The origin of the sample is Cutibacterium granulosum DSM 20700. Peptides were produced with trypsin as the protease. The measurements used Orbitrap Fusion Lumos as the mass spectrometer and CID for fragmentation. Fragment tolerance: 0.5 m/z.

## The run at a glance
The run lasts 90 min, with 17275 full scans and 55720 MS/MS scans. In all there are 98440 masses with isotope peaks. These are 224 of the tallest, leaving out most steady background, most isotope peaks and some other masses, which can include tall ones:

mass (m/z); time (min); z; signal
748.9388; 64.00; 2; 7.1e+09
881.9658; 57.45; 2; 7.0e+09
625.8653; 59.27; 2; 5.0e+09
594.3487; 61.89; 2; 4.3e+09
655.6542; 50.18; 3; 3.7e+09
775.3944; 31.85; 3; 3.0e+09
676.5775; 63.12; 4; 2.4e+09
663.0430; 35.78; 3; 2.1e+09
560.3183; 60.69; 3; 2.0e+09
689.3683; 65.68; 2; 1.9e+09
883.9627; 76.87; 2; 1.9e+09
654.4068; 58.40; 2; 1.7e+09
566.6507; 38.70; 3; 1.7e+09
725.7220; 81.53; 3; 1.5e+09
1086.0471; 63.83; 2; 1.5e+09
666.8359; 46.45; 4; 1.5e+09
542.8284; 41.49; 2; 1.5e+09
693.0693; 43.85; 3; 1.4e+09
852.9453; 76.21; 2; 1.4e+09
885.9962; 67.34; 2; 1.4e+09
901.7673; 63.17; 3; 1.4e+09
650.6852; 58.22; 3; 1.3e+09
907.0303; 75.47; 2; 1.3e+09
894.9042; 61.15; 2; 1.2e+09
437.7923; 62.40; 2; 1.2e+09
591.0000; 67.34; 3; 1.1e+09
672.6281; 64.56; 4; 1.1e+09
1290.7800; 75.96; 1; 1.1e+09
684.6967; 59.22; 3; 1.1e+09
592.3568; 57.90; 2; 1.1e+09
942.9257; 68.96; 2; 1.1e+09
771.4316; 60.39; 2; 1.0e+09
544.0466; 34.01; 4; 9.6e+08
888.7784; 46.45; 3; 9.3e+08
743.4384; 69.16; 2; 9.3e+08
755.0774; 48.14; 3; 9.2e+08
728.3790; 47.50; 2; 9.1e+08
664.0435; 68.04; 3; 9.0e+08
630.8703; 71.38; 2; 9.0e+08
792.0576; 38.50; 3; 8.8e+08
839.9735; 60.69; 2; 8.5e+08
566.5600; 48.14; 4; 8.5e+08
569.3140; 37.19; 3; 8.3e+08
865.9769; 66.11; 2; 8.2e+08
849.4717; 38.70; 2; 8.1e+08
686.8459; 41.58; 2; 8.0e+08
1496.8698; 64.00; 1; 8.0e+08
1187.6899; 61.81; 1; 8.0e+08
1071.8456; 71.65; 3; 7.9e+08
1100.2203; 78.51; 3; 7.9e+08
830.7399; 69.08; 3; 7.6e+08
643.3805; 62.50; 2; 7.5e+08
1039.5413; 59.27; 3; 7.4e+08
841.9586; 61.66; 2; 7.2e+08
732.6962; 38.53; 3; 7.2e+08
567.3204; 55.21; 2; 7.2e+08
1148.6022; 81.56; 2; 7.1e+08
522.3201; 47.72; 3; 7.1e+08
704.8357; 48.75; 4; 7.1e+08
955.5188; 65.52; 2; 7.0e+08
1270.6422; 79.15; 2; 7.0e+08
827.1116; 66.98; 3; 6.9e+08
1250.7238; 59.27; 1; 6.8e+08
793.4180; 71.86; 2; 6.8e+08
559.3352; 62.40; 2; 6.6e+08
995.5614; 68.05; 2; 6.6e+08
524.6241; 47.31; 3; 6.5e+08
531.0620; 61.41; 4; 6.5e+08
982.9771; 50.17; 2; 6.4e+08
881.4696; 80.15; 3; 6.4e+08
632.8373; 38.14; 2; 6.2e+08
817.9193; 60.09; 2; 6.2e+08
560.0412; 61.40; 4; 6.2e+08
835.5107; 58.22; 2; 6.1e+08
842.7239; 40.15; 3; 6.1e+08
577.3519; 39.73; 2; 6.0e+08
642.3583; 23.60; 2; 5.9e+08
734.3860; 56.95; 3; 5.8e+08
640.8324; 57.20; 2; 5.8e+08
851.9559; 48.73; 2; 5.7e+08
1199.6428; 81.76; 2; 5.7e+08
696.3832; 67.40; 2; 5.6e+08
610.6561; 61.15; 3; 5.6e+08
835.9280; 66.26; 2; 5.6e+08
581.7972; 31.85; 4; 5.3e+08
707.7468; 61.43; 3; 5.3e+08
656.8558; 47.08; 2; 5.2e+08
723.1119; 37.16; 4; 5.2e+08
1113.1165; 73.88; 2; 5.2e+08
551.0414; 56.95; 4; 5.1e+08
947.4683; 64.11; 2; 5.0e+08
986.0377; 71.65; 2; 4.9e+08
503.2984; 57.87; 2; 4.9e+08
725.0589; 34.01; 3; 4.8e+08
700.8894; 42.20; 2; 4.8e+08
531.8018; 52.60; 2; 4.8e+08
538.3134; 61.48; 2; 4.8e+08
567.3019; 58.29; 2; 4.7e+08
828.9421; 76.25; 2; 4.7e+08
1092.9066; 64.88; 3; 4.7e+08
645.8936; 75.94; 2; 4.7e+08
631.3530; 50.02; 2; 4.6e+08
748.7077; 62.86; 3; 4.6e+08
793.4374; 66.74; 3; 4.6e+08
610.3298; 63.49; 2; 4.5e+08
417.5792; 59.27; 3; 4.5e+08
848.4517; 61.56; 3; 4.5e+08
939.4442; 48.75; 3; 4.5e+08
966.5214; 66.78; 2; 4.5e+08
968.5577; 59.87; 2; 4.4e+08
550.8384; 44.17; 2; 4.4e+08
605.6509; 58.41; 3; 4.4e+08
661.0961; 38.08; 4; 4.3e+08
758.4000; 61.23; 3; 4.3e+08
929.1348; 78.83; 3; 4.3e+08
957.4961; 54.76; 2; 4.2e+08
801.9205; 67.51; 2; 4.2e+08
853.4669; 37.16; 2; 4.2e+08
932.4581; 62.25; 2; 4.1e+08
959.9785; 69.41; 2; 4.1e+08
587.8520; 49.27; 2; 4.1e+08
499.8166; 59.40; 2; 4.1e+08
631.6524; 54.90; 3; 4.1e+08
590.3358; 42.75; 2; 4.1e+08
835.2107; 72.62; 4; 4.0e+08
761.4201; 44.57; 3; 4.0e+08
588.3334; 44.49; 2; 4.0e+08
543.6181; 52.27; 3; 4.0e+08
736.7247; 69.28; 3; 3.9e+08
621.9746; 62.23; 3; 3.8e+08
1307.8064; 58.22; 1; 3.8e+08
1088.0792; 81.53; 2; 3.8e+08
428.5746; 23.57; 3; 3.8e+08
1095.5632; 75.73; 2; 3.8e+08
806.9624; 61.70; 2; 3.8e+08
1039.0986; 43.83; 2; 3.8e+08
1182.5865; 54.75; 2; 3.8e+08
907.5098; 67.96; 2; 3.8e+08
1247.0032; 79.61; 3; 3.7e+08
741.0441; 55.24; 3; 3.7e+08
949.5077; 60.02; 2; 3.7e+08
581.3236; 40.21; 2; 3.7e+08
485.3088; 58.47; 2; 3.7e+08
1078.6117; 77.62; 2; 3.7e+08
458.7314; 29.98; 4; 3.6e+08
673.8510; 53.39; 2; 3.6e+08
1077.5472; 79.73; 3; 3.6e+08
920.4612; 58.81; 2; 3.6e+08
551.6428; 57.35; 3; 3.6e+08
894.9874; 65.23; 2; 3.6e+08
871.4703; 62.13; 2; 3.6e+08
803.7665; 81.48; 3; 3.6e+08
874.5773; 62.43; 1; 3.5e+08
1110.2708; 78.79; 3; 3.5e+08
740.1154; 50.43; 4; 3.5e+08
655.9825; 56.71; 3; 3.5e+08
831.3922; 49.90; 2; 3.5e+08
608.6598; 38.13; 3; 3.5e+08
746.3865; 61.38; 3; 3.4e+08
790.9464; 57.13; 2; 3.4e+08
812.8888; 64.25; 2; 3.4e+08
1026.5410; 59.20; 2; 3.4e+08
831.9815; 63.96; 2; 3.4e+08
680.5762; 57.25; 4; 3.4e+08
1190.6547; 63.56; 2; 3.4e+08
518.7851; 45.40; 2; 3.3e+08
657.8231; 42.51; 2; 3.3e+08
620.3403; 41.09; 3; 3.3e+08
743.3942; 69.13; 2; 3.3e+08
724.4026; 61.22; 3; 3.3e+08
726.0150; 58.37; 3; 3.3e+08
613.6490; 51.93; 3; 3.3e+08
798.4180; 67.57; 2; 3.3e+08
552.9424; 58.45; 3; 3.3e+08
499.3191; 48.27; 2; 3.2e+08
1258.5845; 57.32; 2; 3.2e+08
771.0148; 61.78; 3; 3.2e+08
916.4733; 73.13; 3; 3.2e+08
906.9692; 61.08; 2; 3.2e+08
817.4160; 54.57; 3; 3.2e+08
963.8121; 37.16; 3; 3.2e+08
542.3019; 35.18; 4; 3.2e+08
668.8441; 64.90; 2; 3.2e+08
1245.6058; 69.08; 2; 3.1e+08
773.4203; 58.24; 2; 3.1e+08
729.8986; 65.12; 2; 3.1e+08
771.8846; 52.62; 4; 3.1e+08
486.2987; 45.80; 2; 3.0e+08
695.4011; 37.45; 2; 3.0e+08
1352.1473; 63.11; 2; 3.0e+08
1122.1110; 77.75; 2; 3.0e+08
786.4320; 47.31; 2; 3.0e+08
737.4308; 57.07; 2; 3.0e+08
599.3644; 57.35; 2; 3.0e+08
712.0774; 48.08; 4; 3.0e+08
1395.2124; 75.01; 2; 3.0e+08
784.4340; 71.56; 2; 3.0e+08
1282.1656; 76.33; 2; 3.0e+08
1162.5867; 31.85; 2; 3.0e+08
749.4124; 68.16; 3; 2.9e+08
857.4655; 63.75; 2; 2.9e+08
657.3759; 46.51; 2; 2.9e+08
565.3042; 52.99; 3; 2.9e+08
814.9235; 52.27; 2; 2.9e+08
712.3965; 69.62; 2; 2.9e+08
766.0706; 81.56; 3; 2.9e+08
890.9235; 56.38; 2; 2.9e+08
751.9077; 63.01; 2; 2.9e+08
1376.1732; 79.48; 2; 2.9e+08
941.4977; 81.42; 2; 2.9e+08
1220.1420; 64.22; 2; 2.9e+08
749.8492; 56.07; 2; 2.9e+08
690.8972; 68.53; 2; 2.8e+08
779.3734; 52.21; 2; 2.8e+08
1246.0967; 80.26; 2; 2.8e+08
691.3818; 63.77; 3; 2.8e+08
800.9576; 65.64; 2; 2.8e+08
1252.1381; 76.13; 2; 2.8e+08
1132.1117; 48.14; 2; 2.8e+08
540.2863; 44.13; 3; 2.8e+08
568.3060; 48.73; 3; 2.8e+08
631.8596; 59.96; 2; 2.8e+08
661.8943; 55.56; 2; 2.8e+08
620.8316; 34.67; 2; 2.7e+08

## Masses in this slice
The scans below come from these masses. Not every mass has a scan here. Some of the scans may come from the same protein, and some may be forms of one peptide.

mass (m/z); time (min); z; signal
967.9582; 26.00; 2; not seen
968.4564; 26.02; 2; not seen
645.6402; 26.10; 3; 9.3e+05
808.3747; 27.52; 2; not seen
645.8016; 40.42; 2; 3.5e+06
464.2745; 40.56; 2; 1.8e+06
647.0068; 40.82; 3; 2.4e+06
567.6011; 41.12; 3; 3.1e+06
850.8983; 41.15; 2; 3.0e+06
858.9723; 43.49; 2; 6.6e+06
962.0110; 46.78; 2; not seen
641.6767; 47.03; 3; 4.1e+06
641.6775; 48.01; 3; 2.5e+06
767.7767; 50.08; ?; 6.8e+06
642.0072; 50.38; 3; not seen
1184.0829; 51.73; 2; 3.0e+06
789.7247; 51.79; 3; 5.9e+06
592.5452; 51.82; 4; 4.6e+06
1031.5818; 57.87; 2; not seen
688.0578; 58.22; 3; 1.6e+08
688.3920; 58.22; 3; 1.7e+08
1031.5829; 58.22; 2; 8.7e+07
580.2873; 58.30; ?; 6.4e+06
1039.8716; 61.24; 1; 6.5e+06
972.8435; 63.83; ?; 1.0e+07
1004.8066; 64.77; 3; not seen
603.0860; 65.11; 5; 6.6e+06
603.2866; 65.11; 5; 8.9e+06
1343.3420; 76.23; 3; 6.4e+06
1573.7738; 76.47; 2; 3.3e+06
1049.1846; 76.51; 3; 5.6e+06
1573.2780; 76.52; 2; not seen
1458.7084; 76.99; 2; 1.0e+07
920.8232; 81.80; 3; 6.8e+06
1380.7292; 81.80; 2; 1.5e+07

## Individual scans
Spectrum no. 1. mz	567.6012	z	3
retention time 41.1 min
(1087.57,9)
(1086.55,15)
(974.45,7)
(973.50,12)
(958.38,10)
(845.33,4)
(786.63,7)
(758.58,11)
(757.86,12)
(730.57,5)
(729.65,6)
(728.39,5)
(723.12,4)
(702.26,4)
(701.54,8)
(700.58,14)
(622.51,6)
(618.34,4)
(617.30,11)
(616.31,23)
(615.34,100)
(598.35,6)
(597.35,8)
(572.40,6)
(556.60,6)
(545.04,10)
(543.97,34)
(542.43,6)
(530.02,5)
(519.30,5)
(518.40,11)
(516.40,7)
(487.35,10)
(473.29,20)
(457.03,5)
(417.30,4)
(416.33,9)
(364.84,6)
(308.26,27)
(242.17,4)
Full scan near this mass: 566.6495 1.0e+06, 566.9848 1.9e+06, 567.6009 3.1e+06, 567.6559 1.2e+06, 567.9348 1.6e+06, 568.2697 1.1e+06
Candidate peptides:
* KYDC[Carbamidomethyl]YGWLPTQNR	99%
Protein: Serine--tRNA ligase (serS, A0A9X5R0N1)
Assignments: {"y(5)++": 308.26, "y(6)++": 364.84, "b(7)++": 487.35, "y(4)": 518.40, "y(4) isotope": 519.30, "b(8)++": 543.97, "y(5)-H2O": 597.35, "y(5)": 615.34, "y(5) isotope": 616.31, "y(6)": 728.39, "b(7)": 973.50, "b(7) isotope": 974.45, "b(8)": 1086.55, "b(8) isotope": 1087.57}

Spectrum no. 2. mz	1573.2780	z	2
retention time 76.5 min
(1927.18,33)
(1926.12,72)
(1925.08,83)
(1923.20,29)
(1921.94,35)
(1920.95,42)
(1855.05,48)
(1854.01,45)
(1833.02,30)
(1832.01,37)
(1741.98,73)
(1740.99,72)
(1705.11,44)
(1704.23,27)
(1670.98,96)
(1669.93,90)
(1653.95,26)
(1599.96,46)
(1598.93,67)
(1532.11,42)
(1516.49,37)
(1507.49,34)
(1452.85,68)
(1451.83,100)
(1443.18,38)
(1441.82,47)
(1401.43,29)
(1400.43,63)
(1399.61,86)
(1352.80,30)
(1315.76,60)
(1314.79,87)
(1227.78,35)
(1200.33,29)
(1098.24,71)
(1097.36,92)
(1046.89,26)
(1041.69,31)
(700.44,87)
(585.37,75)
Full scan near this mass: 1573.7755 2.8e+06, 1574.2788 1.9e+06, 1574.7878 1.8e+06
Candidate peptides:
* DEQYLVGTSEVALAAFHSGEILDDAELPR	90%
Protein: Serine--tRNA ligase (serS, A0A9X5R0N1)
Assignments: {"y(5)": 585.37, "y(6)": 700.44, "y(9)": 1041.69, "y(11)": 1227.78, "y(12)": 1314.79, "y(12) isotope": 1315.76, "y(13)": 1451.83, "y(13) isotope": 1452.85, "y(14)": 1598.93, "y(14) isotope": 1599.96, "y(15)": 1669.93, "y(15) isotope": 1670.98, "y(16)": 1740.99, "y(16) isotope": 1741.98, "b(17)": 1832.01, "b(17) isotope": 1833.02, "y(17)": 1854.01, "y(17) isotope": 1855.05, "y(18)": 1925.08, "y(18) isotope": 1926.12}

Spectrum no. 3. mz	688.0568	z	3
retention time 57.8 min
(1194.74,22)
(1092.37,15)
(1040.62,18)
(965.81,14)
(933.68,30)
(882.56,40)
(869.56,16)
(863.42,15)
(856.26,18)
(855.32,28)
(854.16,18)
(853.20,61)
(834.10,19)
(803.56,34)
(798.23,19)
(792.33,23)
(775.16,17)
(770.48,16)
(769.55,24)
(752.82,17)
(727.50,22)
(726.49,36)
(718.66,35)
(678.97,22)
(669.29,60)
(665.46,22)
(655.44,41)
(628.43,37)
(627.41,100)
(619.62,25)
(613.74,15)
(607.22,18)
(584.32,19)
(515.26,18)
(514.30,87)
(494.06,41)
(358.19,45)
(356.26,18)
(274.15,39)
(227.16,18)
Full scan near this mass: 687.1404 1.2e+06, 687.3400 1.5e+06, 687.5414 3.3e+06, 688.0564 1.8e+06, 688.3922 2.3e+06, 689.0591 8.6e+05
Candidate peptides:
* VPQALRPFLGGAEVLRPQN	99%
Protein: Serine--tRNA ligase (serS, A0A9X5R0N1)
Assignments: {"y(3)": 358.19, "y(4)": 514.30, "y(4) isotope": 515.26, "y(5)": 627.41, "y(5) isotope": 628.43, "y(18)+++": 655.44, "b(6)": 665.46, "b(13)++": 669.29, "b(14)++": 718.66, "y(6)": 726.49, "b(15)++": 775.16, "y(15)++": 834.10, "b(16)++": 853.20, "y(16)++": 869.56, "y(17)++": 933.68, "b(18)++": 965.81, "y(10)": 1040.62}

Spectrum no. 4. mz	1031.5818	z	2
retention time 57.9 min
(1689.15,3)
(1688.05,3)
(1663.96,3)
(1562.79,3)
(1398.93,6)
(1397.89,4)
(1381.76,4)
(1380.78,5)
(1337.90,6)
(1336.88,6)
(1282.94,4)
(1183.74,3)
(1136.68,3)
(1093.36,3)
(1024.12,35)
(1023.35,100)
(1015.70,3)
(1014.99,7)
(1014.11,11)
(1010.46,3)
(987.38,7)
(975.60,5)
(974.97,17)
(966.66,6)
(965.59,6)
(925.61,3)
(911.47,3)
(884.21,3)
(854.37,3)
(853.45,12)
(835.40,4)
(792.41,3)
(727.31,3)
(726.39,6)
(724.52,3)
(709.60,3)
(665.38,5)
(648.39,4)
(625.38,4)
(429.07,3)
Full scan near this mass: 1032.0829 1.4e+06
The same neutral mass as scan 3, at another charge and at about the same time. Shared peaks include scan 3's b(6), b(16)++ and y(6).
Candidate peptides:
* VPQALRPFLGGAEVLRPQN	90%
Protein: Serine--tRNA ligase (serS, A0A9X5R0N1)
Assignments: {"b(6)-NH3": 648.39, "b(6)": 665.38, "y(6)": 726.39, "y(6) isotope": 727.31, "b(16)++": 853.45, "y(9)-H2O": 965.59, "b(13)": 1336.88, "y(13)-NH3": 1380.78, "y(13)-NH3 isotope": 1381.76, "y(13)": 1397.89, "b(16)-NH3": 1688.05, "b(16)-NH3 isotope": 1689.15}

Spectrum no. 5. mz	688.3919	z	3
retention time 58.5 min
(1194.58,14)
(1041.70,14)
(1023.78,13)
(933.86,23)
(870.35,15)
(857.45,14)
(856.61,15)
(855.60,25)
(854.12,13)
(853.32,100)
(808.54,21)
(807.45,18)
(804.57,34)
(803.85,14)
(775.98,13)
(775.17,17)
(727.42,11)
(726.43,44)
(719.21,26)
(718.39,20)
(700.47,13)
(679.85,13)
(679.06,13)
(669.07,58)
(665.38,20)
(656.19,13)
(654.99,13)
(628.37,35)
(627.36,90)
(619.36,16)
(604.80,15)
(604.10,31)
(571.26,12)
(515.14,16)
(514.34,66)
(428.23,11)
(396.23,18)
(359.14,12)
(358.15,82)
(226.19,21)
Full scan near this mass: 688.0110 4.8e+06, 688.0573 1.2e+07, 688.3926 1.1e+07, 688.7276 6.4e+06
Candidate peptides:
* VPQALRPFLGGAEVLRPQN selected as M+1	85%
Protein: Serine--tRNA ligase (serS, A0A9X5R0N1)
Assignments: {"y(3)": 358.15, "y(3) isotope": 359.14, "b(4)": 396.23, "y(7)++": 428.23, "y(4)": 514.34, "y(4) isotope": 515.14, "b(12)++": 604.10, "y(5)": 627.36, "y(5) isotope": 628.37, "y(18)+++": 654.99, "b(6)": 665.38, "b(13)++": 669.07, "b(14)++": 718.39, "y(6)": 726.43, "y(6) isotope": 727.42, "b(15)++": 775.17, "b(16)++": 853.32, "y(7)": 855.60, "y(7) isotope": 856.61, "y(17)++": 933.86}

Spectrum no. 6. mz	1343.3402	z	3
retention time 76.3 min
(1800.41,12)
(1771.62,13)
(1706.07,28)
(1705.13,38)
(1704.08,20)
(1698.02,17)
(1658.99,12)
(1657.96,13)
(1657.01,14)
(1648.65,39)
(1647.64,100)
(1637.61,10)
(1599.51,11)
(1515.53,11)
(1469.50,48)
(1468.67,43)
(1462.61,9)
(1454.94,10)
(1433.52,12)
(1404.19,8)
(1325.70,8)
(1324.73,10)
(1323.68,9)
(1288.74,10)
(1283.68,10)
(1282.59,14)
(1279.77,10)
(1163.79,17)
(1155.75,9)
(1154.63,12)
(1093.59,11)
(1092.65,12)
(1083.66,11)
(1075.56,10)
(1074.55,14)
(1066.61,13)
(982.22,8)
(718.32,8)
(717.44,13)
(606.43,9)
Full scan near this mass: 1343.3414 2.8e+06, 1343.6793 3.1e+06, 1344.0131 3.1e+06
Candidate peptides:
* AATWGFTPM[Oxidation]IPPALVKPSAMEGTGFLGQ[Deamidated]AADDVYYLPK	35%
Protein: Serine--tRNA ligase (serS, A0A9X5R0N1), if the peptide is right
Assignments: {"a(6)": 606.43, "b(7)-H2O": 717.44, "y(9)-NH3 or y(30)+++": 1066.61, "y(9)": 1083.66, "b(10)": 1092.65, "b(10) isotope": 1093.59, "y(10)": 1154.63, "y(10) isotope": 1155.75, "y(11)": 1283.68, "y(12)-NH3": 1323.68, "y(12)-NH3 isotope": 1324.73, "y(28)++": 1468.67, "y(31)++": 1647.64, "y(15)": 1657.96, "y(15) isotope": 1658.99, "b(16)": 1698.02, "y(33)++": 1771.62}

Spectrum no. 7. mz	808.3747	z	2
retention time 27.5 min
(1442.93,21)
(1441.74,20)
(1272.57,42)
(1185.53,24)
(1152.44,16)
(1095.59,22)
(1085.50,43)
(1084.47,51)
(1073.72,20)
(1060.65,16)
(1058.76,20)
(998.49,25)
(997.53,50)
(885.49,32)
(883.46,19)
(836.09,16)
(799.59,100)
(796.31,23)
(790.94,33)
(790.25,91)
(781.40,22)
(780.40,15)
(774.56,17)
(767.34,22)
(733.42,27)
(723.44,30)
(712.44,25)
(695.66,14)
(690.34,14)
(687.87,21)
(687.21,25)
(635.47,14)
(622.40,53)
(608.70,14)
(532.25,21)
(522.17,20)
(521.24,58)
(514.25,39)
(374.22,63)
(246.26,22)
Candidate peptides:
* EITSTSNC[Carbamidomethyl]TTFQAR	99%
Protein: Serine--tRNA ligase (serS, A0A9X5R0N1)
Assignments: {"y(2)": 246.26, "y(3)": 374.22, "b(5)-H2O": 514.25, "y(4)": 521.24, "y(4) isotope": 522.17, "b(5)": 532.25, "y(5)": 622.40, "y(6)": 723.44, "b(7)": 733.42, "precursor-H2O++": 799.59, "y(7)": 883.46, "y(8)": 997.53, "y(8) isotope": 998.49, "y(9)": 1084.47, "y(9) isotope": 1085.50, "b(10)": 1095.59, "y(10)": 1185.53, "y(11)": 1272.57, "b(13)": 1441.74, "b(13) isotope": 1442.93}

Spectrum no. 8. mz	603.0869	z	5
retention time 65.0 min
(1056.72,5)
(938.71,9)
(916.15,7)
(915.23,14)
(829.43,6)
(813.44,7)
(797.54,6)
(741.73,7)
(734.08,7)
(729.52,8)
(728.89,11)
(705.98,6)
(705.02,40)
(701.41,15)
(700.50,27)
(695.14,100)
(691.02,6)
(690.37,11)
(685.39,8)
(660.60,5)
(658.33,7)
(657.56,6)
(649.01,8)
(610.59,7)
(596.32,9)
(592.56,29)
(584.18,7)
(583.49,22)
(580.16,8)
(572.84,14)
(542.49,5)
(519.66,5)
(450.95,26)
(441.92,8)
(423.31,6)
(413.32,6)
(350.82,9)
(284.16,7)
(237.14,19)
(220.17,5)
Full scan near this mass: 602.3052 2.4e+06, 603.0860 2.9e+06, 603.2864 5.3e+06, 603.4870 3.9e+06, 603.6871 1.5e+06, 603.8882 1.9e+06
Candidate peptides:
* VHWFDKVEMFVHC[Carbamidomethyl]LPADAETWHEK	99%
Protein: Serine--tRNA ligase (serS, A0A9X5R0N1)
Assignments: {"b(2)": 237.14, "y(5)++": 350.82, "y(3)": 413.32, "b(3)": 423.31, "y(7)++": 450.95, "b(13)+++": 572.84, "y(10)++": 592.56, "y(11)++": 649.01, "b(5)": 685.39, "y(17)-H2O+++ or y(17)-NH3+++": 695.14, "y(5)": 700.50, "y(5) isotope": 701.41, "b(17)+++": 705.02, "y(12)++": 728.89, "y(13)++": 797.54, "b(6)": 813.44, "y(6)": 829.43, "b(14)++": 915.23, "b(17)++": 1056.72}

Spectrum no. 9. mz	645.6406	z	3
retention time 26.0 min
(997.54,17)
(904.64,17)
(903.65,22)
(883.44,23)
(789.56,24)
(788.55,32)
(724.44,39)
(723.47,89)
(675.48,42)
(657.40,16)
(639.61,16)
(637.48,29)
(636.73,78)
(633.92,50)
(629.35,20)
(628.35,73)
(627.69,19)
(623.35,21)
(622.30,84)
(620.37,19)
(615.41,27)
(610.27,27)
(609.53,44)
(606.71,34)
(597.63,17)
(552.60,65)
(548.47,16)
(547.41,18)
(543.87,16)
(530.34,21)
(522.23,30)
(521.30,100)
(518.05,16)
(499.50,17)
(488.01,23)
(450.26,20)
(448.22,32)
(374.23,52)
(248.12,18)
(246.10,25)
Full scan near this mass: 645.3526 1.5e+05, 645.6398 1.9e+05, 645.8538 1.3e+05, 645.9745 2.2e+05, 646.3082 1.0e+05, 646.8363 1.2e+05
Compared with scan 7, this peptide measures about 319.17 Da heavier. The peaks in common include scan 7's y(2), y(3), y(4), y(5), y(6), y(7) and y(8).
Candidate peptides:
* YREITSTSNC[Carbamidomethyl]TTFQAR	99%
Protein: Serine--tRNA ligase (serS, A0A9X5R0N1)
Assignments: {"y(2)": 246.10, "y(3)": 374.23, "y(8)++": 499.50, "y(4)": 521.30, "y(4) isotope": 522.23, "b(10)++": 606.71, "y(5)": 622.30, "y(5) isotope": 623.35, "y(11)++": 636.73, "precursor-H2O+++": 639.61, "b(11)++": 657.40, "y(6)": 723.47, "y(6) isotope": 724.44, "y(7)": 883.44, "y(8)": 997.54}

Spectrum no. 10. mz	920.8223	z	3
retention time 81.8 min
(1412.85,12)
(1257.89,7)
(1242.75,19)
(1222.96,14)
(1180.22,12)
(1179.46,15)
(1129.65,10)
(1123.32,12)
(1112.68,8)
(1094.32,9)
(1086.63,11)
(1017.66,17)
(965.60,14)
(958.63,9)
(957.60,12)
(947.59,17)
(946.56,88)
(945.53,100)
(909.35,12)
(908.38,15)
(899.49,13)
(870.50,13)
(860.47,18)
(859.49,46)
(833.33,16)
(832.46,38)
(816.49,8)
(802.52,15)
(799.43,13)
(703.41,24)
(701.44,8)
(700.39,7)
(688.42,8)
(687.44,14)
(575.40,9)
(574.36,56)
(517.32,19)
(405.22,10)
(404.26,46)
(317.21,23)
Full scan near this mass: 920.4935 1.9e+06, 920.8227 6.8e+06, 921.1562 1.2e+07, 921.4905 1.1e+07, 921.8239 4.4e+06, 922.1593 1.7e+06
Candidate peptides:
* EFIEALEIPFQVLDVASGDLGLSAAR	99%
Protein: Serine--tRNA ligase (serS, A0A9X5R0N1)
Assignments: {"y(3)": 317.21, "y(4)": 404.26, "y(4) isotope": 405.22, "y(5)": 517.32, "y(6)": 574.36, "y(6) isotope": 575.40, "y(7)": 687.44, "y(7) isotope": 688.42, "b(6)": 703.41, "y(8)": 802.52, "b(7)": 832.46, "b(7) isotope": 833.33, "y(9)": 859.49, "y(9) isotope": 860.47, "y(18)++ or b(16)++": 908.38, "b(8)": 945.53, "y(10)": 946.56, "y(10) isotope": 947.59, "y(11)": 1017.66, "b(20)++": 1094.32, "y(22)-H2O++": 1112.68, "b(22)++": 1179.46, "b(23)++": 1222.96, "y(24)++": 1242.75}

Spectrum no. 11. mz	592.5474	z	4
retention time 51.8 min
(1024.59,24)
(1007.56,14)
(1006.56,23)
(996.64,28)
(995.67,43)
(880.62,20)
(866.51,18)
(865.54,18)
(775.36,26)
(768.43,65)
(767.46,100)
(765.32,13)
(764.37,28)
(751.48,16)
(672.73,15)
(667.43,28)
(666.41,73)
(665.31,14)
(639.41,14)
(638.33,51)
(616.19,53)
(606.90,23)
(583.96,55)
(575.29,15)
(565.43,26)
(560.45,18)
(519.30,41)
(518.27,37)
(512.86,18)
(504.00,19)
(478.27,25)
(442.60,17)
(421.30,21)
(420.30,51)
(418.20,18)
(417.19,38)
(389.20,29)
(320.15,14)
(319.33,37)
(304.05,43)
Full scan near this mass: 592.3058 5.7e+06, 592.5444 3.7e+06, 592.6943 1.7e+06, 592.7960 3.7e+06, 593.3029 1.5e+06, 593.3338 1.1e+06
Candidate peptides:
* HRGPDGVEPLATLN[Deamidated]GTLC[Carbamidomethyl]AMTR	75%
Protein: Serine--tRNA ligase (serS, A0A9X5R0N1), if the peptide is right
Assignments: {"y(3)-H2O": 389.20, "y(4)": 478.27, "y(9)++": 512.86, "b(11)++": 565.43, "b(12)-H2O++": 606.90, "b(12)++": 616.19, "y(5)": 638.33, "y(5) isotope": 639.41, "b(13)++": 672.73, "y(6)": 751.48, "b(17)++ or y(16)-H2O++": 865.54, "y(9)-H2O": 1006.56, "y(9)-H2O isotope": 1007.56, "y(9)": 1024.59}

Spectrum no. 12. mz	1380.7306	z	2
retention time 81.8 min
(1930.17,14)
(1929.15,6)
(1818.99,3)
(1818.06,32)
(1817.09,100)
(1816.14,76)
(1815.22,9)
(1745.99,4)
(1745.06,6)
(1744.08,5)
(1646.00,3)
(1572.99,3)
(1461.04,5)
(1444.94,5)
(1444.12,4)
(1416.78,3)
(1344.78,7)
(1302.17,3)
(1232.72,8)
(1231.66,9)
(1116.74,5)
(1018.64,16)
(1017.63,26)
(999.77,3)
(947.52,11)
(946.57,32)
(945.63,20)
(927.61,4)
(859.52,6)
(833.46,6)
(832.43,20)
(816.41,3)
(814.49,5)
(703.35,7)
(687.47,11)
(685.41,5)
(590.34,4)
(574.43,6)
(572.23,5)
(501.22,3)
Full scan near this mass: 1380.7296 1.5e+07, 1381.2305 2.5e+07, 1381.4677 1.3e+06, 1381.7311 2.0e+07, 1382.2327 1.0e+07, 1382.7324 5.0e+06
The same neutral mass as scan 10, at another charge and at about the same time. Recurring here: scan 10's b(6), b(7), b(8), y(6), y(7), y(9), y(10) and y(11).
Candidate peptides:
* EFIEALEIPFQVLDVASGDLGLSAAR	99%
Protein: Serine--tRNA ligase (serS, A0A9X5R0N1)
Assignments: {"b(4)-H2O": 501.22, "b(5)-H2O": 572.23, "y(6)": 574.43, "b(5)": 590.34, "b(6)-H2O": 685.41, "y(7)": 687.47, "b(6)": 703.35, "b(7)-H2O": 814.49, "b(7)": 832.43, "b(7) isotope": 833.46, "y(9)": 859.52, "b(8)-H2O": 927.61, "b(8)": 945.63, "y(10)": 946.57, "y(10) isotope": 947.52, "y(11)": 1017.63, "y(11) isotope": 1018.64, "y(12)": 1116.74, "y(13)": 1231.66, "y(13) isotope": 1232.72, "y(14)": 1344.78, "b(12)": 1416.78, "b(15)": 1744.08, "b(15) isotope": 1745.06, "b(16)": 1815.22, "y(18)": 1816.14, "y(18) isotope": 1817.09, "y(19)": 1929.15}

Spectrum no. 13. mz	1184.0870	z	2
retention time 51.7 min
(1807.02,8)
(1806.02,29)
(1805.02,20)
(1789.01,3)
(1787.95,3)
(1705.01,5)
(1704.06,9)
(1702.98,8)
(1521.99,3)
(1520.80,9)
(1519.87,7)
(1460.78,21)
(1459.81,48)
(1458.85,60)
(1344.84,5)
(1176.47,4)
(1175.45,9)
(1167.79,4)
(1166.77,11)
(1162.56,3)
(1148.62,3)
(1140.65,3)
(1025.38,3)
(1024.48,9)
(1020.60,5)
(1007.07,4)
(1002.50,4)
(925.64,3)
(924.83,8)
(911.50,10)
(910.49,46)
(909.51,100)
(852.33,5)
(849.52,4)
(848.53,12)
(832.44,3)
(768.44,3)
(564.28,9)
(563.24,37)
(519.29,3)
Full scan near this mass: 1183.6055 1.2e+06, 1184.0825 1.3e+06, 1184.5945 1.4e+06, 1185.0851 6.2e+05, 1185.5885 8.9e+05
Candidate peptides:
* HRGPDGVEPLATLN[Deamidated]GTLC[Carbamidomethyl]AMTR	60%
Protein: Serine--tRNA ligase (serS, A0A9X5R0N1), if the peptide is right
Assignments: {"b(5)": 563.24, "b(5) isotope": 564.28, "b(8)": 848.53, "b(8) isotope": 849.52, "y(8)": 909.51, "y(8) isotope": 910.49, "y(9)": 1024.48, "y(9) isotope": 1025.38, "precursor-H2O++": 1175.45, "b(14)": 1458.85, "b(14) isotope": 1459.81, "y(14)": 1519.87, "y(17)-NH3": 1787.95, "y(17)-NH3 isotope": 1789.01, "y(17)": 1805.02}

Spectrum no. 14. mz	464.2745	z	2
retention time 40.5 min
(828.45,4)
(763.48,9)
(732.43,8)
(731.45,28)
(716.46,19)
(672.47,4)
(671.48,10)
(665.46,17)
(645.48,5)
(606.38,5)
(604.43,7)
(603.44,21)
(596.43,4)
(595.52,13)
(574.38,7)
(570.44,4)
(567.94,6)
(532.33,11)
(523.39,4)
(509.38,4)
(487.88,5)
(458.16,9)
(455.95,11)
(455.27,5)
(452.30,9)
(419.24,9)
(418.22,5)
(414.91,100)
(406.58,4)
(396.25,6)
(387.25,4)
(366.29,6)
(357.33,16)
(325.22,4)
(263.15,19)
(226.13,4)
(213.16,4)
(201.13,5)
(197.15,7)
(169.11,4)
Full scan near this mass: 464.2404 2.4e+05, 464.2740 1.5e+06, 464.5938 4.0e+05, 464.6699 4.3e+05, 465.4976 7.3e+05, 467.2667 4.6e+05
Candidate peptides:
* VPQALRPF	99%
Protein: Serine--tRNA ligase (serS, A0A9X5R0N1)
Assignments: {"a(2)": 169.11, "b(2)": 197.15, "y(2)": 263.15, "b(3)": 325.22, "y(6)++": 366.29, "b(4)": 396.25, "y(7)++": 414.91, "y(3)": 419.24, "precursor-H2O++": 455.27, "b(5)": 509.38, "y(4)": 532.33, "y(5)": 603.44, "y(5) isotope": 604.43, "b(6)": 665.46, "y(6)": 731.45, "y(6) isotope": 732.43, "y(7)": 828.45}

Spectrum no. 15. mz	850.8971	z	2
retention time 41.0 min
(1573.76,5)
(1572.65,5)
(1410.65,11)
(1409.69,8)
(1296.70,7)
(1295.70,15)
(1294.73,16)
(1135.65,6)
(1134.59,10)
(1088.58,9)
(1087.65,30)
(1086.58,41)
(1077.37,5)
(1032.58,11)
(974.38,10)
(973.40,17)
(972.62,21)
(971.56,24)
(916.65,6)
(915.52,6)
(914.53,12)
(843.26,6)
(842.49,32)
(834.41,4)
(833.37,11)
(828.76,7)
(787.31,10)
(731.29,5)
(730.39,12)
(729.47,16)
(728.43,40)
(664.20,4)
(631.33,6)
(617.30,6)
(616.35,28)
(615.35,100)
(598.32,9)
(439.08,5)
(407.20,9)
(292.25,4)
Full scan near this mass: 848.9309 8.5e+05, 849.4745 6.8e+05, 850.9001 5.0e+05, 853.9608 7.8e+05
Same neutral mass as scan 1, in a different charge state and at about the same time. Shared peaks include scan 1's b(8), y(5) and y(6).
Candidate peptides:
* KYDC[Carbamidomethyl]YGWLPTQNR	99%
Protein: Serine--tRNA ligase (serS, A0A9X5R0N1)
Assignments: {"b(2)": 292.25, "b(3)": 407.20, "y(5)-NH3": 598.32, "y(5)": 615.35, "y(5) isotope": 616.35, "y(6)": 728.43, "y(6) isotope": 729.47, "b(6)": 787.31, "y(7)": 914.53, "y(7) isotope": 915.52, "y(8)": 971.56, "b(8)": 1086.58, "b(8) isotope": 1087.65, "y(9)": 1134.59, "y(9) isotope": 1135.65, "y(10)": 1294.73, "y(10) isotope": 1295.70, "y(11)": 1409.69, "y(12)": 1572.65, "y(12) isotope": 1573.76}

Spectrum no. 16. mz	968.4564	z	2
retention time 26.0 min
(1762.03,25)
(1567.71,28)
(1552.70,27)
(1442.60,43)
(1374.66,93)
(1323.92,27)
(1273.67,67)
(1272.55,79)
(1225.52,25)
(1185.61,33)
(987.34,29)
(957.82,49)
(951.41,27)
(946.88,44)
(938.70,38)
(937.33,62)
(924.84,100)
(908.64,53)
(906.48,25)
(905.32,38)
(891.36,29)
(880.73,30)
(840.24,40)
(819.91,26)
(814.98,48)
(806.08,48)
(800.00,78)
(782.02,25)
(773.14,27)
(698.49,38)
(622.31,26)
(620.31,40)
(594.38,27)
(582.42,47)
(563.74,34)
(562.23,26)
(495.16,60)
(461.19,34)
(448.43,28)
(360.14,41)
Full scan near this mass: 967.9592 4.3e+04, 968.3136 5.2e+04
Candidate peptides:
* YREITSTSNC[Carbamidomethyl]TTFQAR selected as M+1	85%
Protein: Serine--tRNA ligase (serS, A0A9X5R0N1)
Assignments: {"b(4)": 562.23, "y(5)": 622.31, "b(8)": 938.70, "y(10)": 1185.61, "y(11)": 1272.55, "y(11) isotope": 1273.67}

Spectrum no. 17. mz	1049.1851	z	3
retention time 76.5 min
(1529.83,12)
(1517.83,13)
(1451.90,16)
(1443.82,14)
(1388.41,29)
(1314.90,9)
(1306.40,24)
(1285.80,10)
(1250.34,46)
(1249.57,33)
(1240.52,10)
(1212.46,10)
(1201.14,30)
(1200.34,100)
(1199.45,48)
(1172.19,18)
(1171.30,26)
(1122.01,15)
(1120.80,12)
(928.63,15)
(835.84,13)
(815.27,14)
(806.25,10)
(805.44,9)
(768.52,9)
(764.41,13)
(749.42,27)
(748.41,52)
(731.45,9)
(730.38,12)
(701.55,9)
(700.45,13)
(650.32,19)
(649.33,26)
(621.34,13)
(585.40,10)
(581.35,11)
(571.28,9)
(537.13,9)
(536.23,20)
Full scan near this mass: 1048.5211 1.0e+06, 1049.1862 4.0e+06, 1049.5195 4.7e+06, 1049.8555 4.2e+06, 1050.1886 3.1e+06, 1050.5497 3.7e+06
The same neutral mass as scan 2, in a different charge state and at about the same time. The peaks in common include scan 2's y(5), y(6), y(12) and y(13).
Candidate peptides:
* DEQYLVGTSEVALAAFHSGEILDDAELPR	90%
Protein: Serine--tRNA ligase (serS, A0A9X5R0N1)
Assignments: {"b(4)": 536.23, "b(4) isotope": 537.13, "y(16)+++": 581.35, "y(5)": 585.40, "a(5)": 621.34, "b(5)": 649.33, "y(6)": 700.45, "b(6)": 748.41, "b(6) isotope": 749.42, "b(7)": 805.44, "y(7)": 815.27, "y(15)++": 835.84, "y(8)": 928.63, "y(21)++": 1120.80, "y(22)++": 1171.30, "y(23)++": 1199.45, "y(24)++": 1249.57, "y(12)": 1314.90, "y(13)": 1451.90, "b(15)-H2O": 1529.83}

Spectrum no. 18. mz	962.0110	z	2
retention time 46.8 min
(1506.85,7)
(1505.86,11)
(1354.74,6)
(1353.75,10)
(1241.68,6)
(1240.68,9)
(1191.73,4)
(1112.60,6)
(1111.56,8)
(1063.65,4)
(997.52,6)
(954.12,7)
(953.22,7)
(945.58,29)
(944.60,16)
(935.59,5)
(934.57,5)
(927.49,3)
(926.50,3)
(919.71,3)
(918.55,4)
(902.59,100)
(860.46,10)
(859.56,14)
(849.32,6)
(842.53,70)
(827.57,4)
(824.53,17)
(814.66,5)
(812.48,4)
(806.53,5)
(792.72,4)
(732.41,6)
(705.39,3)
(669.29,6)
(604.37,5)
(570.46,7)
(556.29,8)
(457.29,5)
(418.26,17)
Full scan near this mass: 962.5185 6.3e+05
Candidate peptides:
* IIIMVLENHQQADGSVR	99%
Protein: Serine--tRNA ligase (serS, A0A9X5R0N1)
Assignments: {"y(4)": 418.26, "y(10)++": 556.29, "b(5)": 570.46, "y(6)": 604.37, "y(7)": 732.41, "b(7)": 812.48, "y(8)-H2O": 842.53, "y(8)": 860.46, "b(8)": 926.50, "precursor-H2O++": 953.22, "y(9)": 997.52, "b(9)": 1063.65, "y(10)": 1111.56, "y(10) isotope": 1112.60, "b(10)": 1191.73, "y(11)": 1240.68, "y(11) isotope": 1241.68, "y(12)": 1353.75, "y(12) isotope": 1354.74, "b(13)": 1505.86, "b(13) isotope": 1506.85}

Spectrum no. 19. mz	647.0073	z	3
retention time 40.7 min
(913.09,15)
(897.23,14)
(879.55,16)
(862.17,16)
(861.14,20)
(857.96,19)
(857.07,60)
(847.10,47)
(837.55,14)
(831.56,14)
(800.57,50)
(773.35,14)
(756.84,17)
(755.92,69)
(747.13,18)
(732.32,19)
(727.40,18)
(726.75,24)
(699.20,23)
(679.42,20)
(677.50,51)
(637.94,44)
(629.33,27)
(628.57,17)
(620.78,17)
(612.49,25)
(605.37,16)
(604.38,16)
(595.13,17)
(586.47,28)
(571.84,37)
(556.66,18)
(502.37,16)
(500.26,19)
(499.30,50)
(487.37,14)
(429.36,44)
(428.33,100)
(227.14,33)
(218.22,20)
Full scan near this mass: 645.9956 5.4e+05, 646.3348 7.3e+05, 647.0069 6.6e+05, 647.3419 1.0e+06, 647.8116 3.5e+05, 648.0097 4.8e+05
Relative to scan 18, the neutral mass is about 15.99 Da heavier. Shared peaks include that scan's y(7) and y(10)++. Shifted by that mass: that scan's b(5) to 586.47.
Candidate peptides:
* IIIM[Oxidation]VLENHQQADGSVR	99%
Protein: Serine--tRNA ligase (serS, A0A9X5R0N1)
Assignments: {"b(2)": 227.14, "b(4)": 487.37, "y(9)++": 499.30, "y(10)++": 556.66, "y(15)+++": 571.84, "b(5)": 586.47, "y(6) or b(10)++": 604.38, "y(11)++": 620.78, "y(12)++": 677.50, "y(13)++": 726.75, "y(7)": 732.32, "y(14)++": 800.57, "y(15)++": 857.07}

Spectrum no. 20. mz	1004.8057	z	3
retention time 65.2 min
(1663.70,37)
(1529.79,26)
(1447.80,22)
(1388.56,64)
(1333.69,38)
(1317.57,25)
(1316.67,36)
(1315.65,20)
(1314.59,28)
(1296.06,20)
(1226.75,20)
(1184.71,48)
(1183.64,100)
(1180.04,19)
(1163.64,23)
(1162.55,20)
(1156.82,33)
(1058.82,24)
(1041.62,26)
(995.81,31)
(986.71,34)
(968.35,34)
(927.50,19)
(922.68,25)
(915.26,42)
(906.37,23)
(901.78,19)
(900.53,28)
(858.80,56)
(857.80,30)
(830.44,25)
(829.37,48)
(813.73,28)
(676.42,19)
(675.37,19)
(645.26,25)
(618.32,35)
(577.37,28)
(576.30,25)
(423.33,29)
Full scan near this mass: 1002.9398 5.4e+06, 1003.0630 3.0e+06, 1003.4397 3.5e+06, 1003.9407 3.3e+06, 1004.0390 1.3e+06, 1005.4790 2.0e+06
Candidate peptides:
* VHWFDKVEMFVHC[Carbamidomethyl]LPADAETWHEK selected as M+1	90%
Protein: Serine--tRNA ligase (serS, A0A9X5R0N1)
Assignments: {"b(3)": 423.33, "y(6)": 829.37, "y(6) isotope": 830.44, "b(13)++": 858.80, "y(7)": 900.53, "b(14)-H2O++ or b(14)-NH3++": 906.37, "b(14)++": 915.26, "b(8)": 1041.62, "b(19)++": 1156.82, "y(10)": 1183.64, "y(10) isotope": 1184.71, "y(22)++": 1388.56, "y(23)-H2O++": 1447.80}

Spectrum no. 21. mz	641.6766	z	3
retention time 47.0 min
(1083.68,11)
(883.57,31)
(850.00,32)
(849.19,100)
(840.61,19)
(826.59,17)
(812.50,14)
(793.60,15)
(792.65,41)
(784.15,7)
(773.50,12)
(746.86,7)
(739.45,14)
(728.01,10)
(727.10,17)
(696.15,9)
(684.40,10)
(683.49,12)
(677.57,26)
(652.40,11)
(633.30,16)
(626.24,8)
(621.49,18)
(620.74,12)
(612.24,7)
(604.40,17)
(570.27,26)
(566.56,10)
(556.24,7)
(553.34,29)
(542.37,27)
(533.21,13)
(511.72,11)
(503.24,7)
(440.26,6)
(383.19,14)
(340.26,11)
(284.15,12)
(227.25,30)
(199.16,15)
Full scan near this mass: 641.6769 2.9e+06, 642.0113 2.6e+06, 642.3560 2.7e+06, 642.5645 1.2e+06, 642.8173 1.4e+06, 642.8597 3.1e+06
The same neutral mass as scan 18, in a different charge state and at about the same time. Recurring here: that scan's b(5), b(7), y(6) and y(10)++.
Candidate peptides:
* IIIMVLENHQQADGSVR	99%
Protein: Serine--tRNA ligase (serS, A0A9X5R0N1)
Assignments: {"a(2)": 199.16, "b(2)": 227.25, "b(3)": 340.26, "y(5)": 533.21, "a(5)": 542.37, "y(10)++": 556.24, "y(15)+++": 566.56, "b(5)": 570.27, "y(6)": 604.40, "y(11)++": 620.74, "y(12)++": 677.57, "b(6)": 683.49, "b(12)++": 696.15, "y(13)++": 727.10, "y(14)++": 792.65, "b(7)": 812.50, "y(15)++": 849.19}

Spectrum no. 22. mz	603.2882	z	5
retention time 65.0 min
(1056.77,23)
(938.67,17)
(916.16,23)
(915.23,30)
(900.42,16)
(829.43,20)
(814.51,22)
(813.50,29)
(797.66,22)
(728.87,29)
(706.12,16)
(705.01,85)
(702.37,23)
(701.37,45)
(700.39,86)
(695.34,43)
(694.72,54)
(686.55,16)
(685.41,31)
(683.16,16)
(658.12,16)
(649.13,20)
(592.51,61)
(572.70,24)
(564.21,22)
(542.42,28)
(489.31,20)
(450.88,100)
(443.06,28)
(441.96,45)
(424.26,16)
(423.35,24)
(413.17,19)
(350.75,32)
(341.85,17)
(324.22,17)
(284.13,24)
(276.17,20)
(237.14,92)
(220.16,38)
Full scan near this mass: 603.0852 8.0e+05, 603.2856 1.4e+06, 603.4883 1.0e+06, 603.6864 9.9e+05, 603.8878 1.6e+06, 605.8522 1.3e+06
Candidate peptides:
* VHWFDKVEMFVHC[Carbamidomethyl]LPADAETWHEK selected as M+1	99%
Protein: Serine--tRNA ligase (serS, A0A9X5R0N1)
Assignments: {"b(2)": 237.14, "y(2)": 276.17, "y(5)++": 350.75, "y(3)": 413.17, "b(3)": 423.35, "y(7)++": 450.88, "a(4)": 542.42, "b(13)+++": 572.70, "y(10)++": 592.51, "y(11)++": 649.13, "b(5)": 685.41, "b(5) isotope": 686.55, "y(5)": 700.39, "y(5) isotope": 701.37, "b(17)+++": 705.01, "y(12)++": 728.87, "y(13)++": 797.66, "b(6)": 813.50, "y(6)": 829.43, "y(7)": 900.42, "b(14)++": 915.23, "b(17)++": 1056.77}

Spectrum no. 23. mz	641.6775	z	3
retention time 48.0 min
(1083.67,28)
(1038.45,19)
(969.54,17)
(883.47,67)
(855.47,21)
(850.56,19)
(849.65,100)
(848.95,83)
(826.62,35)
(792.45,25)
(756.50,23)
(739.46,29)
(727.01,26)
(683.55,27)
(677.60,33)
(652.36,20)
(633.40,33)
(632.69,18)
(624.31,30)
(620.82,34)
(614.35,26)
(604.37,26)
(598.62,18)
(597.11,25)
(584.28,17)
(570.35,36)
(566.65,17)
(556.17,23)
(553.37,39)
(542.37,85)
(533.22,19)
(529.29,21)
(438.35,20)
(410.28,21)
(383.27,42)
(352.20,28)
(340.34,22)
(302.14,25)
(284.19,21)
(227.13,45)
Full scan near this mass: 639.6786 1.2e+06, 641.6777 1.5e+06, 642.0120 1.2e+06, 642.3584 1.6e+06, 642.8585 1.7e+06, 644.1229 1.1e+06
The same precursor as scan 21. The peaks in common include scan 21's y(6), y(10)++, y(11)++, y(12)++, y(13)++, y(14)++, y(15)++ and y(15)+++.
Candidate peptides:
* IIIMVLENHQQADGSVR	99%
Protein: Serine--tRNA ligase (serS, A0A9X5R0N1)
Assignments: {"b(2)": 227.13, "b(3)": 340.34, "y(5)": 533.22, "y(10)++": 556.17, "y(15)+++": 566.65, "b(5)": 570.35, "y(6)": 604.37, "y(11)++": 620.82, "y(12)++": 677.60, "b(6)": 683.55, "y(13)++": 727.01, "y(14)++": 792.45, "y(15)++": 848.95}

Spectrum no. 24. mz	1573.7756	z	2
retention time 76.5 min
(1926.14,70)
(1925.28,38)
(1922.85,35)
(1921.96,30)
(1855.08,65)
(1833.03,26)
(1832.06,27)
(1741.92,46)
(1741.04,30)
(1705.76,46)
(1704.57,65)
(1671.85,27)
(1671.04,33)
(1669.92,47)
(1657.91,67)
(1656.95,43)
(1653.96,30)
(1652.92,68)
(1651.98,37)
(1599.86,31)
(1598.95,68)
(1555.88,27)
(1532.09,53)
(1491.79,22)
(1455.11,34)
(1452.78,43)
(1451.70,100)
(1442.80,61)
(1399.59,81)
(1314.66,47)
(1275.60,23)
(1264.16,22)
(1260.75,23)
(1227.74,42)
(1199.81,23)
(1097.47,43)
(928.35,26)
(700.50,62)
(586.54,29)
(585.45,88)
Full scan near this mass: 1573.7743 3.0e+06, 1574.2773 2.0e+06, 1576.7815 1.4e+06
Candidate peptides:
* DEQYLVGTSEVALAAFHSGEILDDAELPR selected as M+1	90%
Protein: Serine--tRNA ligase (serS, A0A9X5R0N1)
Assignments: {"y(5)": 585.45, "y(5) isotope": 586.54, "y(6)": 700.50, "y(8)": 928.35, "y(23)++": 1199.81, "y(11)": 1227.74, "b(12)-NH3": 1275.60, "y(12)": 1314.66, "y(13)": 1451.70, "y(13) isotope": 1452.78, "y(14)": 1598.95, "y(14) isotope": 1599.86, "y(15)": 1669.92, "y(15) isotope": 1671.04, "y(16)": 1741.04, "b(17)": 1832.06, "b(17) isotope": 1833.03, "y(18)": 1925.28}

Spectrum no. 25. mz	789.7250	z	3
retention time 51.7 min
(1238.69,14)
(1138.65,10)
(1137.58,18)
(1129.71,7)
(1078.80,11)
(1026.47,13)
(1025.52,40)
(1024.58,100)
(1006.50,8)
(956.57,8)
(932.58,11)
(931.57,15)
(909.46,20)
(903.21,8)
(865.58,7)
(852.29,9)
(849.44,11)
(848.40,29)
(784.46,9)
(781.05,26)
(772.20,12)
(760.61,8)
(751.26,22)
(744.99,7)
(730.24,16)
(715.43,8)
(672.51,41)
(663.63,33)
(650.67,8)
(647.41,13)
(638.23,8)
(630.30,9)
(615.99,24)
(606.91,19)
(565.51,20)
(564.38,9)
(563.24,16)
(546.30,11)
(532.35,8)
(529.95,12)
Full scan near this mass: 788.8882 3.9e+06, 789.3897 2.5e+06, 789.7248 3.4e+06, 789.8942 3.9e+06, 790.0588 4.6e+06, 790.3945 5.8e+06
Candidate peptides:
* HRGPDGVEPLATLN[Deamidated]GTLC[Carbamidomethyl]AMTR	90%
Protein: Serine--tRNA ligase (serS, A0A9X5R0N1)
Assignments: {"b(10)++": 529.95, "b(5)-NH3": 546.30, "b(5)": 563.24, "b(11)++": 565.51, "b(12)-H2O++": 606.91, "b(12)++": 615.99, "y(5)": 638.23, "b(13)-H2O++": 663.63, "b(13)++": 672.51, "b(14)++": 730.24, "y(6)": 751.26, "y(14)++": 760.61, "b(8)": 848.40, "b(8) isotope": 849.44, "y(7)": 852.29, "y(17)++": 903.21, "y(8)": 909.46, "y(9)-H2O": 1006.50, "y(9)": 1024.58, "y(9) isotope": 1025.52, "b(11)": 1129.71, "y(10)": 1137.58, "y(10) isotope": 1138.65, "y(11)": 1238.69}

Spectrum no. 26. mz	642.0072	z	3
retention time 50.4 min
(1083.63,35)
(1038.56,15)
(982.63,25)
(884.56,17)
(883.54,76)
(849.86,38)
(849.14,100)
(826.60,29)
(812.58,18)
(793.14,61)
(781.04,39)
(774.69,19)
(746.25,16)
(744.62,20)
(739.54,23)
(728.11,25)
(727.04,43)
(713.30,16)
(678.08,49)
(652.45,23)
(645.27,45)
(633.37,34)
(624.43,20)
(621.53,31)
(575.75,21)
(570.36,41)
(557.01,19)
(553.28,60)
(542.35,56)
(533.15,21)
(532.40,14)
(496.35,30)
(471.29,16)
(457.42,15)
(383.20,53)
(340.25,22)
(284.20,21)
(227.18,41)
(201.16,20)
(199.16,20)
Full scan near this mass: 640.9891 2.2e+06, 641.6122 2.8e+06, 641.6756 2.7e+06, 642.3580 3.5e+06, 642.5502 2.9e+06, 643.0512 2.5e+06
Candidate peptides:
* IIIMVLENHQ[Deamidated]QADGSVR	40%
* IIIMVLENHQQ[Deamidated]ADGSVR	35%
* IIIMVLEN[Deamidated]HQQADGSVR	10%
Too few site-determining ions to place the modification firmly.
Protein: Serine--tRNA ligase (serS, A0A9X5R0N1)
Assignments (best match): {"a(2)": 199.16, "b(2)": 227.18, "b(3)": 340.25, "b(4)": 471.29, "b(9)++": 532.40, "y(5)": 533.15, "y(10)++": 557.01, "b(5)": 570.36, "y(11)++": 621.53, "y(12)++": 678.08, "y(14)++": 793.14, "b(7)": 812.58, "y(15)++": 849.14}

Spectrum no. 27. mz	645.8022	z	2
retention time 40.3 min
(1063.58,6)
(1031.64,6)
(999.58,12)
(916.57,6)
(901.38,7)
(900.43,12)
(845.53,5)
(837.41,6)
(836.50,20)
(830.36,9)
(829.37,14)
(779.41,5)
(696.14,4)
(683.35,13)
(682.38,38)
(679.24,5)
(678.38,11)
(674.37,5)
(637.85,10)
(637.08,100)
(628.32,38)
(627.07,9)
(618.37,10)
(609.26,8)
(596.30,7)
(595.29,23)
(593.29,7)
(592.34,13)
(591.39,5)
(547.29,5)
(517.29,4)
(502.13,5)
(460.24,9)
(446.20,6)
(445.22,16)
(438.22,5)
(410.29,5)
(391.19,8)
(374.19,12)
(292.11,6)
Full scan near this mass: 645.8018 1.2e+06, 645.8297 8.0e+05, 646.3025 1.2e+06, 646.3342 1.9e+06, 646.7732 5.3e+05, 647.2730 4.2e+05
Candidate peptides:
* QYVAFSPC[Carbamidomethyl]YR	99%
Protein: Serine--tRNA ligase (serS, A0A9X5R0N1)
Assignments: {"b(2)": 292.11, "b(3)-NH3": 374.19, "b(3)": 391.19, "b(4)-NH3": 445.22, "b(4)-NH3 isotope": 446.20, "b(5)-H2O": 591.39, "b(5)-NH3": 592.34, "b(5)-NH3 isotope": 593.29, "y(4)": 595.29, "y(4) isotope": 596.30, "b(5)": 609.26, "precursor-H2O++": 637.08, "b(6)-H2O": 678.38, "y(5)": 682.38, "y(5) isotope": 683.35, "y(6)": 829.37, "y(6) isotope": 830.36, "y(7)": 900.43, "y(7) isotope": 901.38, "y(8)": 999.58}

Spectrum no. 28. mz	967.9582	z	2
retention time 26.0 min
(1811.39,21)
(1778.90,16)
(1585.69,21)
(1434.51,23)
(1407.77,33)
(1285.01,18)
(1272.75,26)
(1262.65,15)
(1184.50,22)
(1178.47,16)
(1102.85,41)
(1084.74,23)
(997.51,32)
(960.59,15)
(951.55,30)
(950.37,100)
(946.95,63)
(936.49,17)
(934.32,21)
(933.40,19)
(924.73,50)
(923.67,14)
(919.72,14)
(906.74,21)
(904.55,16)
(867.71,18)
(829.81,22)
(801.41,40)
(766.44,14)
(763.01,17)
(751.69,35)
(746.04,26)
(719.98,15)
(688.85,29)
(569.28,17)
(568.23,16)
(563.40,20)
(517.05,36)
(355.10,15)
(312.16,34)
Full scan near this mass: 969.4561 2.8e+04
Relative to scan 7, the neutral mass is about 319.17 Da heavier. The peaks in common include that scan's y(8), y(9) and y(11).
Candidate peptides:
* YREITSTSNC[Carbamidomethyl]TTFQAR	60%
Protein: Serine--tRNA ligase (serS, A0A9X5R0N1), if the peptide is right
Assignments: {"y(8)": 997.51, "y(9)": 1084.74, "y(11)": 1272.75}

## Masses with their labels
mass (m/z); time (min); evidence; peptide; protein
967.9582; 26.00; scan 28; YREITSTSNC[Carbamidomethyl]TTFQAR (uncertain); serS, if the peptide is right
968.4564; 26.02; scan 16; YREITSTSNC[Carbamidomethyl]TTFQAR selected as M+1; serS
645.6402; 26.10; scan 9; YREITSTSNC[Carbamidomethyl]TTFQAR; serS
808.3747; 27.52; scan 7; EITSTSNC[Carbamidomethyl]TTFQAR; serS
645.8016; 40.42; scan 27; QYVAFSPC[Carbamidomethyl]YR; serS
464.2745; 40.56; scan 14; VPQALRPF; serS
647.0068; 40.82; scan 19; IIIM[Oxidation]VLENHQQADGSVR; serS
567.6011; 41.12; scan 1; KYDC[Carbamidomethyl]YGWLPTQNR; serS
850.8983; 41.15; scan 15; KYDC[Carbamidomethyl]YGWLPTQNR; serS
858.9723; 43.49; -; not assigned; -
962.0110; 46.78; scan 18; IIIMVLENHQQADGSVR; serS
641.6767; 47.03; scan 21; IIIMVLENHQQADGSVR; serS
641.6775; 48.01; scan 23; IIIMVLENHQQADGSVR; serS
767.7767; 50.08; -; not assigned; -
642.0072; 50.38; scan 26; IIIMVLENHQ[Deamidated]QADGSVR (site uncertain); serS
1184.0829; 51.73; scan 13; HRGPDGVEPLATLN[Deamidated]GTLC[Carbamidomethyl]AMTR (uncertain); serS, if the peptide is right
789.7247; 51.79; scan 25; HRGPDGVEPLATLN[Deamidated]GTLC[Carbamidomethyl]AMTR; serS
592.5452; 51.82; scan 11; HRGPDGVEPLATLN[Deamidated]GTLC[Carbamidomethyl]AMTR (uncertain); serS, if the peptide is right
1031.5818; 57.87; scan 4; VPQALRPFLGGAEVLRPQN; serS
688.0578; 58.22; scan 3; VPQALRPFLGGAEVLRPQN; serS
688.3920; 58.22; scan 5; VPQALRPFLGGAEVLRPQN selected as M+1; serS
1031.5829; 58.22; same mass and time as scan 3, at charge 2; VPQALRPFLGGAEVLRPQN; serS
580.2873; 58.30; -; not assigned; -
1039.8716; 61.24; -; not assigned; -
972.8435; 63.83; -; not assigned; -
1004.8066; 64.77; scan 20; VHWFDKVEMFVHC[Carbamidomethyl]LPADAETWHEK selected as M+1; serS
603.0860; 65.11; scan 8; VHWFDKVEMFVHC[Carbamidomethyl]LPADAETWHEK; serS
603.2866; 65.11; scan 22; VHWFDKVEMFVHC[Carbamidomethyl]LPADAETWHEK selected as M+1; serS
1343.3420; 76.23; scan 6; AATWGFTPM[Oxidation]IPPALVKPSAMEGTGFLGQ[Deamidated]AADDVYYLPK (only a guess); serS, if the peptide is right
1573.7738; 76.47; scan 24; DEQYLVGTSEVALAAFHSGEILDDAELPR selected as M+1; serS
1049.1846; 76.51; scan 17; DEQYLVGTSEVALAAFHSGEILDDAELPR; serS
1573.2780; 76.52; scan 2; DEQYLVGTSEVALAAFHSGEILDDAELPR; serS
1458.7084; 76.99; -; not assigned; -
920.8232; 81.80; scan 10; EFIEALEIPFQVLDVASGDLGLSAAR; serS
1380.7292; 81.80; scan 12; EFIEALEIPFQVLDVASGDLGLSAAR; serS

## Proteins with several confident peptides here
- Scans 1, 2, 3, 4, 5, 7, 8, 9, 10, 12, 14, 15, 16, 17, 18, 19, 20, 21, 22, 23, 24, 25, 26 and 27: 11 peptides of Serine--tRNA ligase (serS, A0A9X5R0N1). These scans cover residues 223-261, 277-300, 307-361 and 367-424 of its 424 residues. Scans 6, 11, 13 and 28 may belong here too.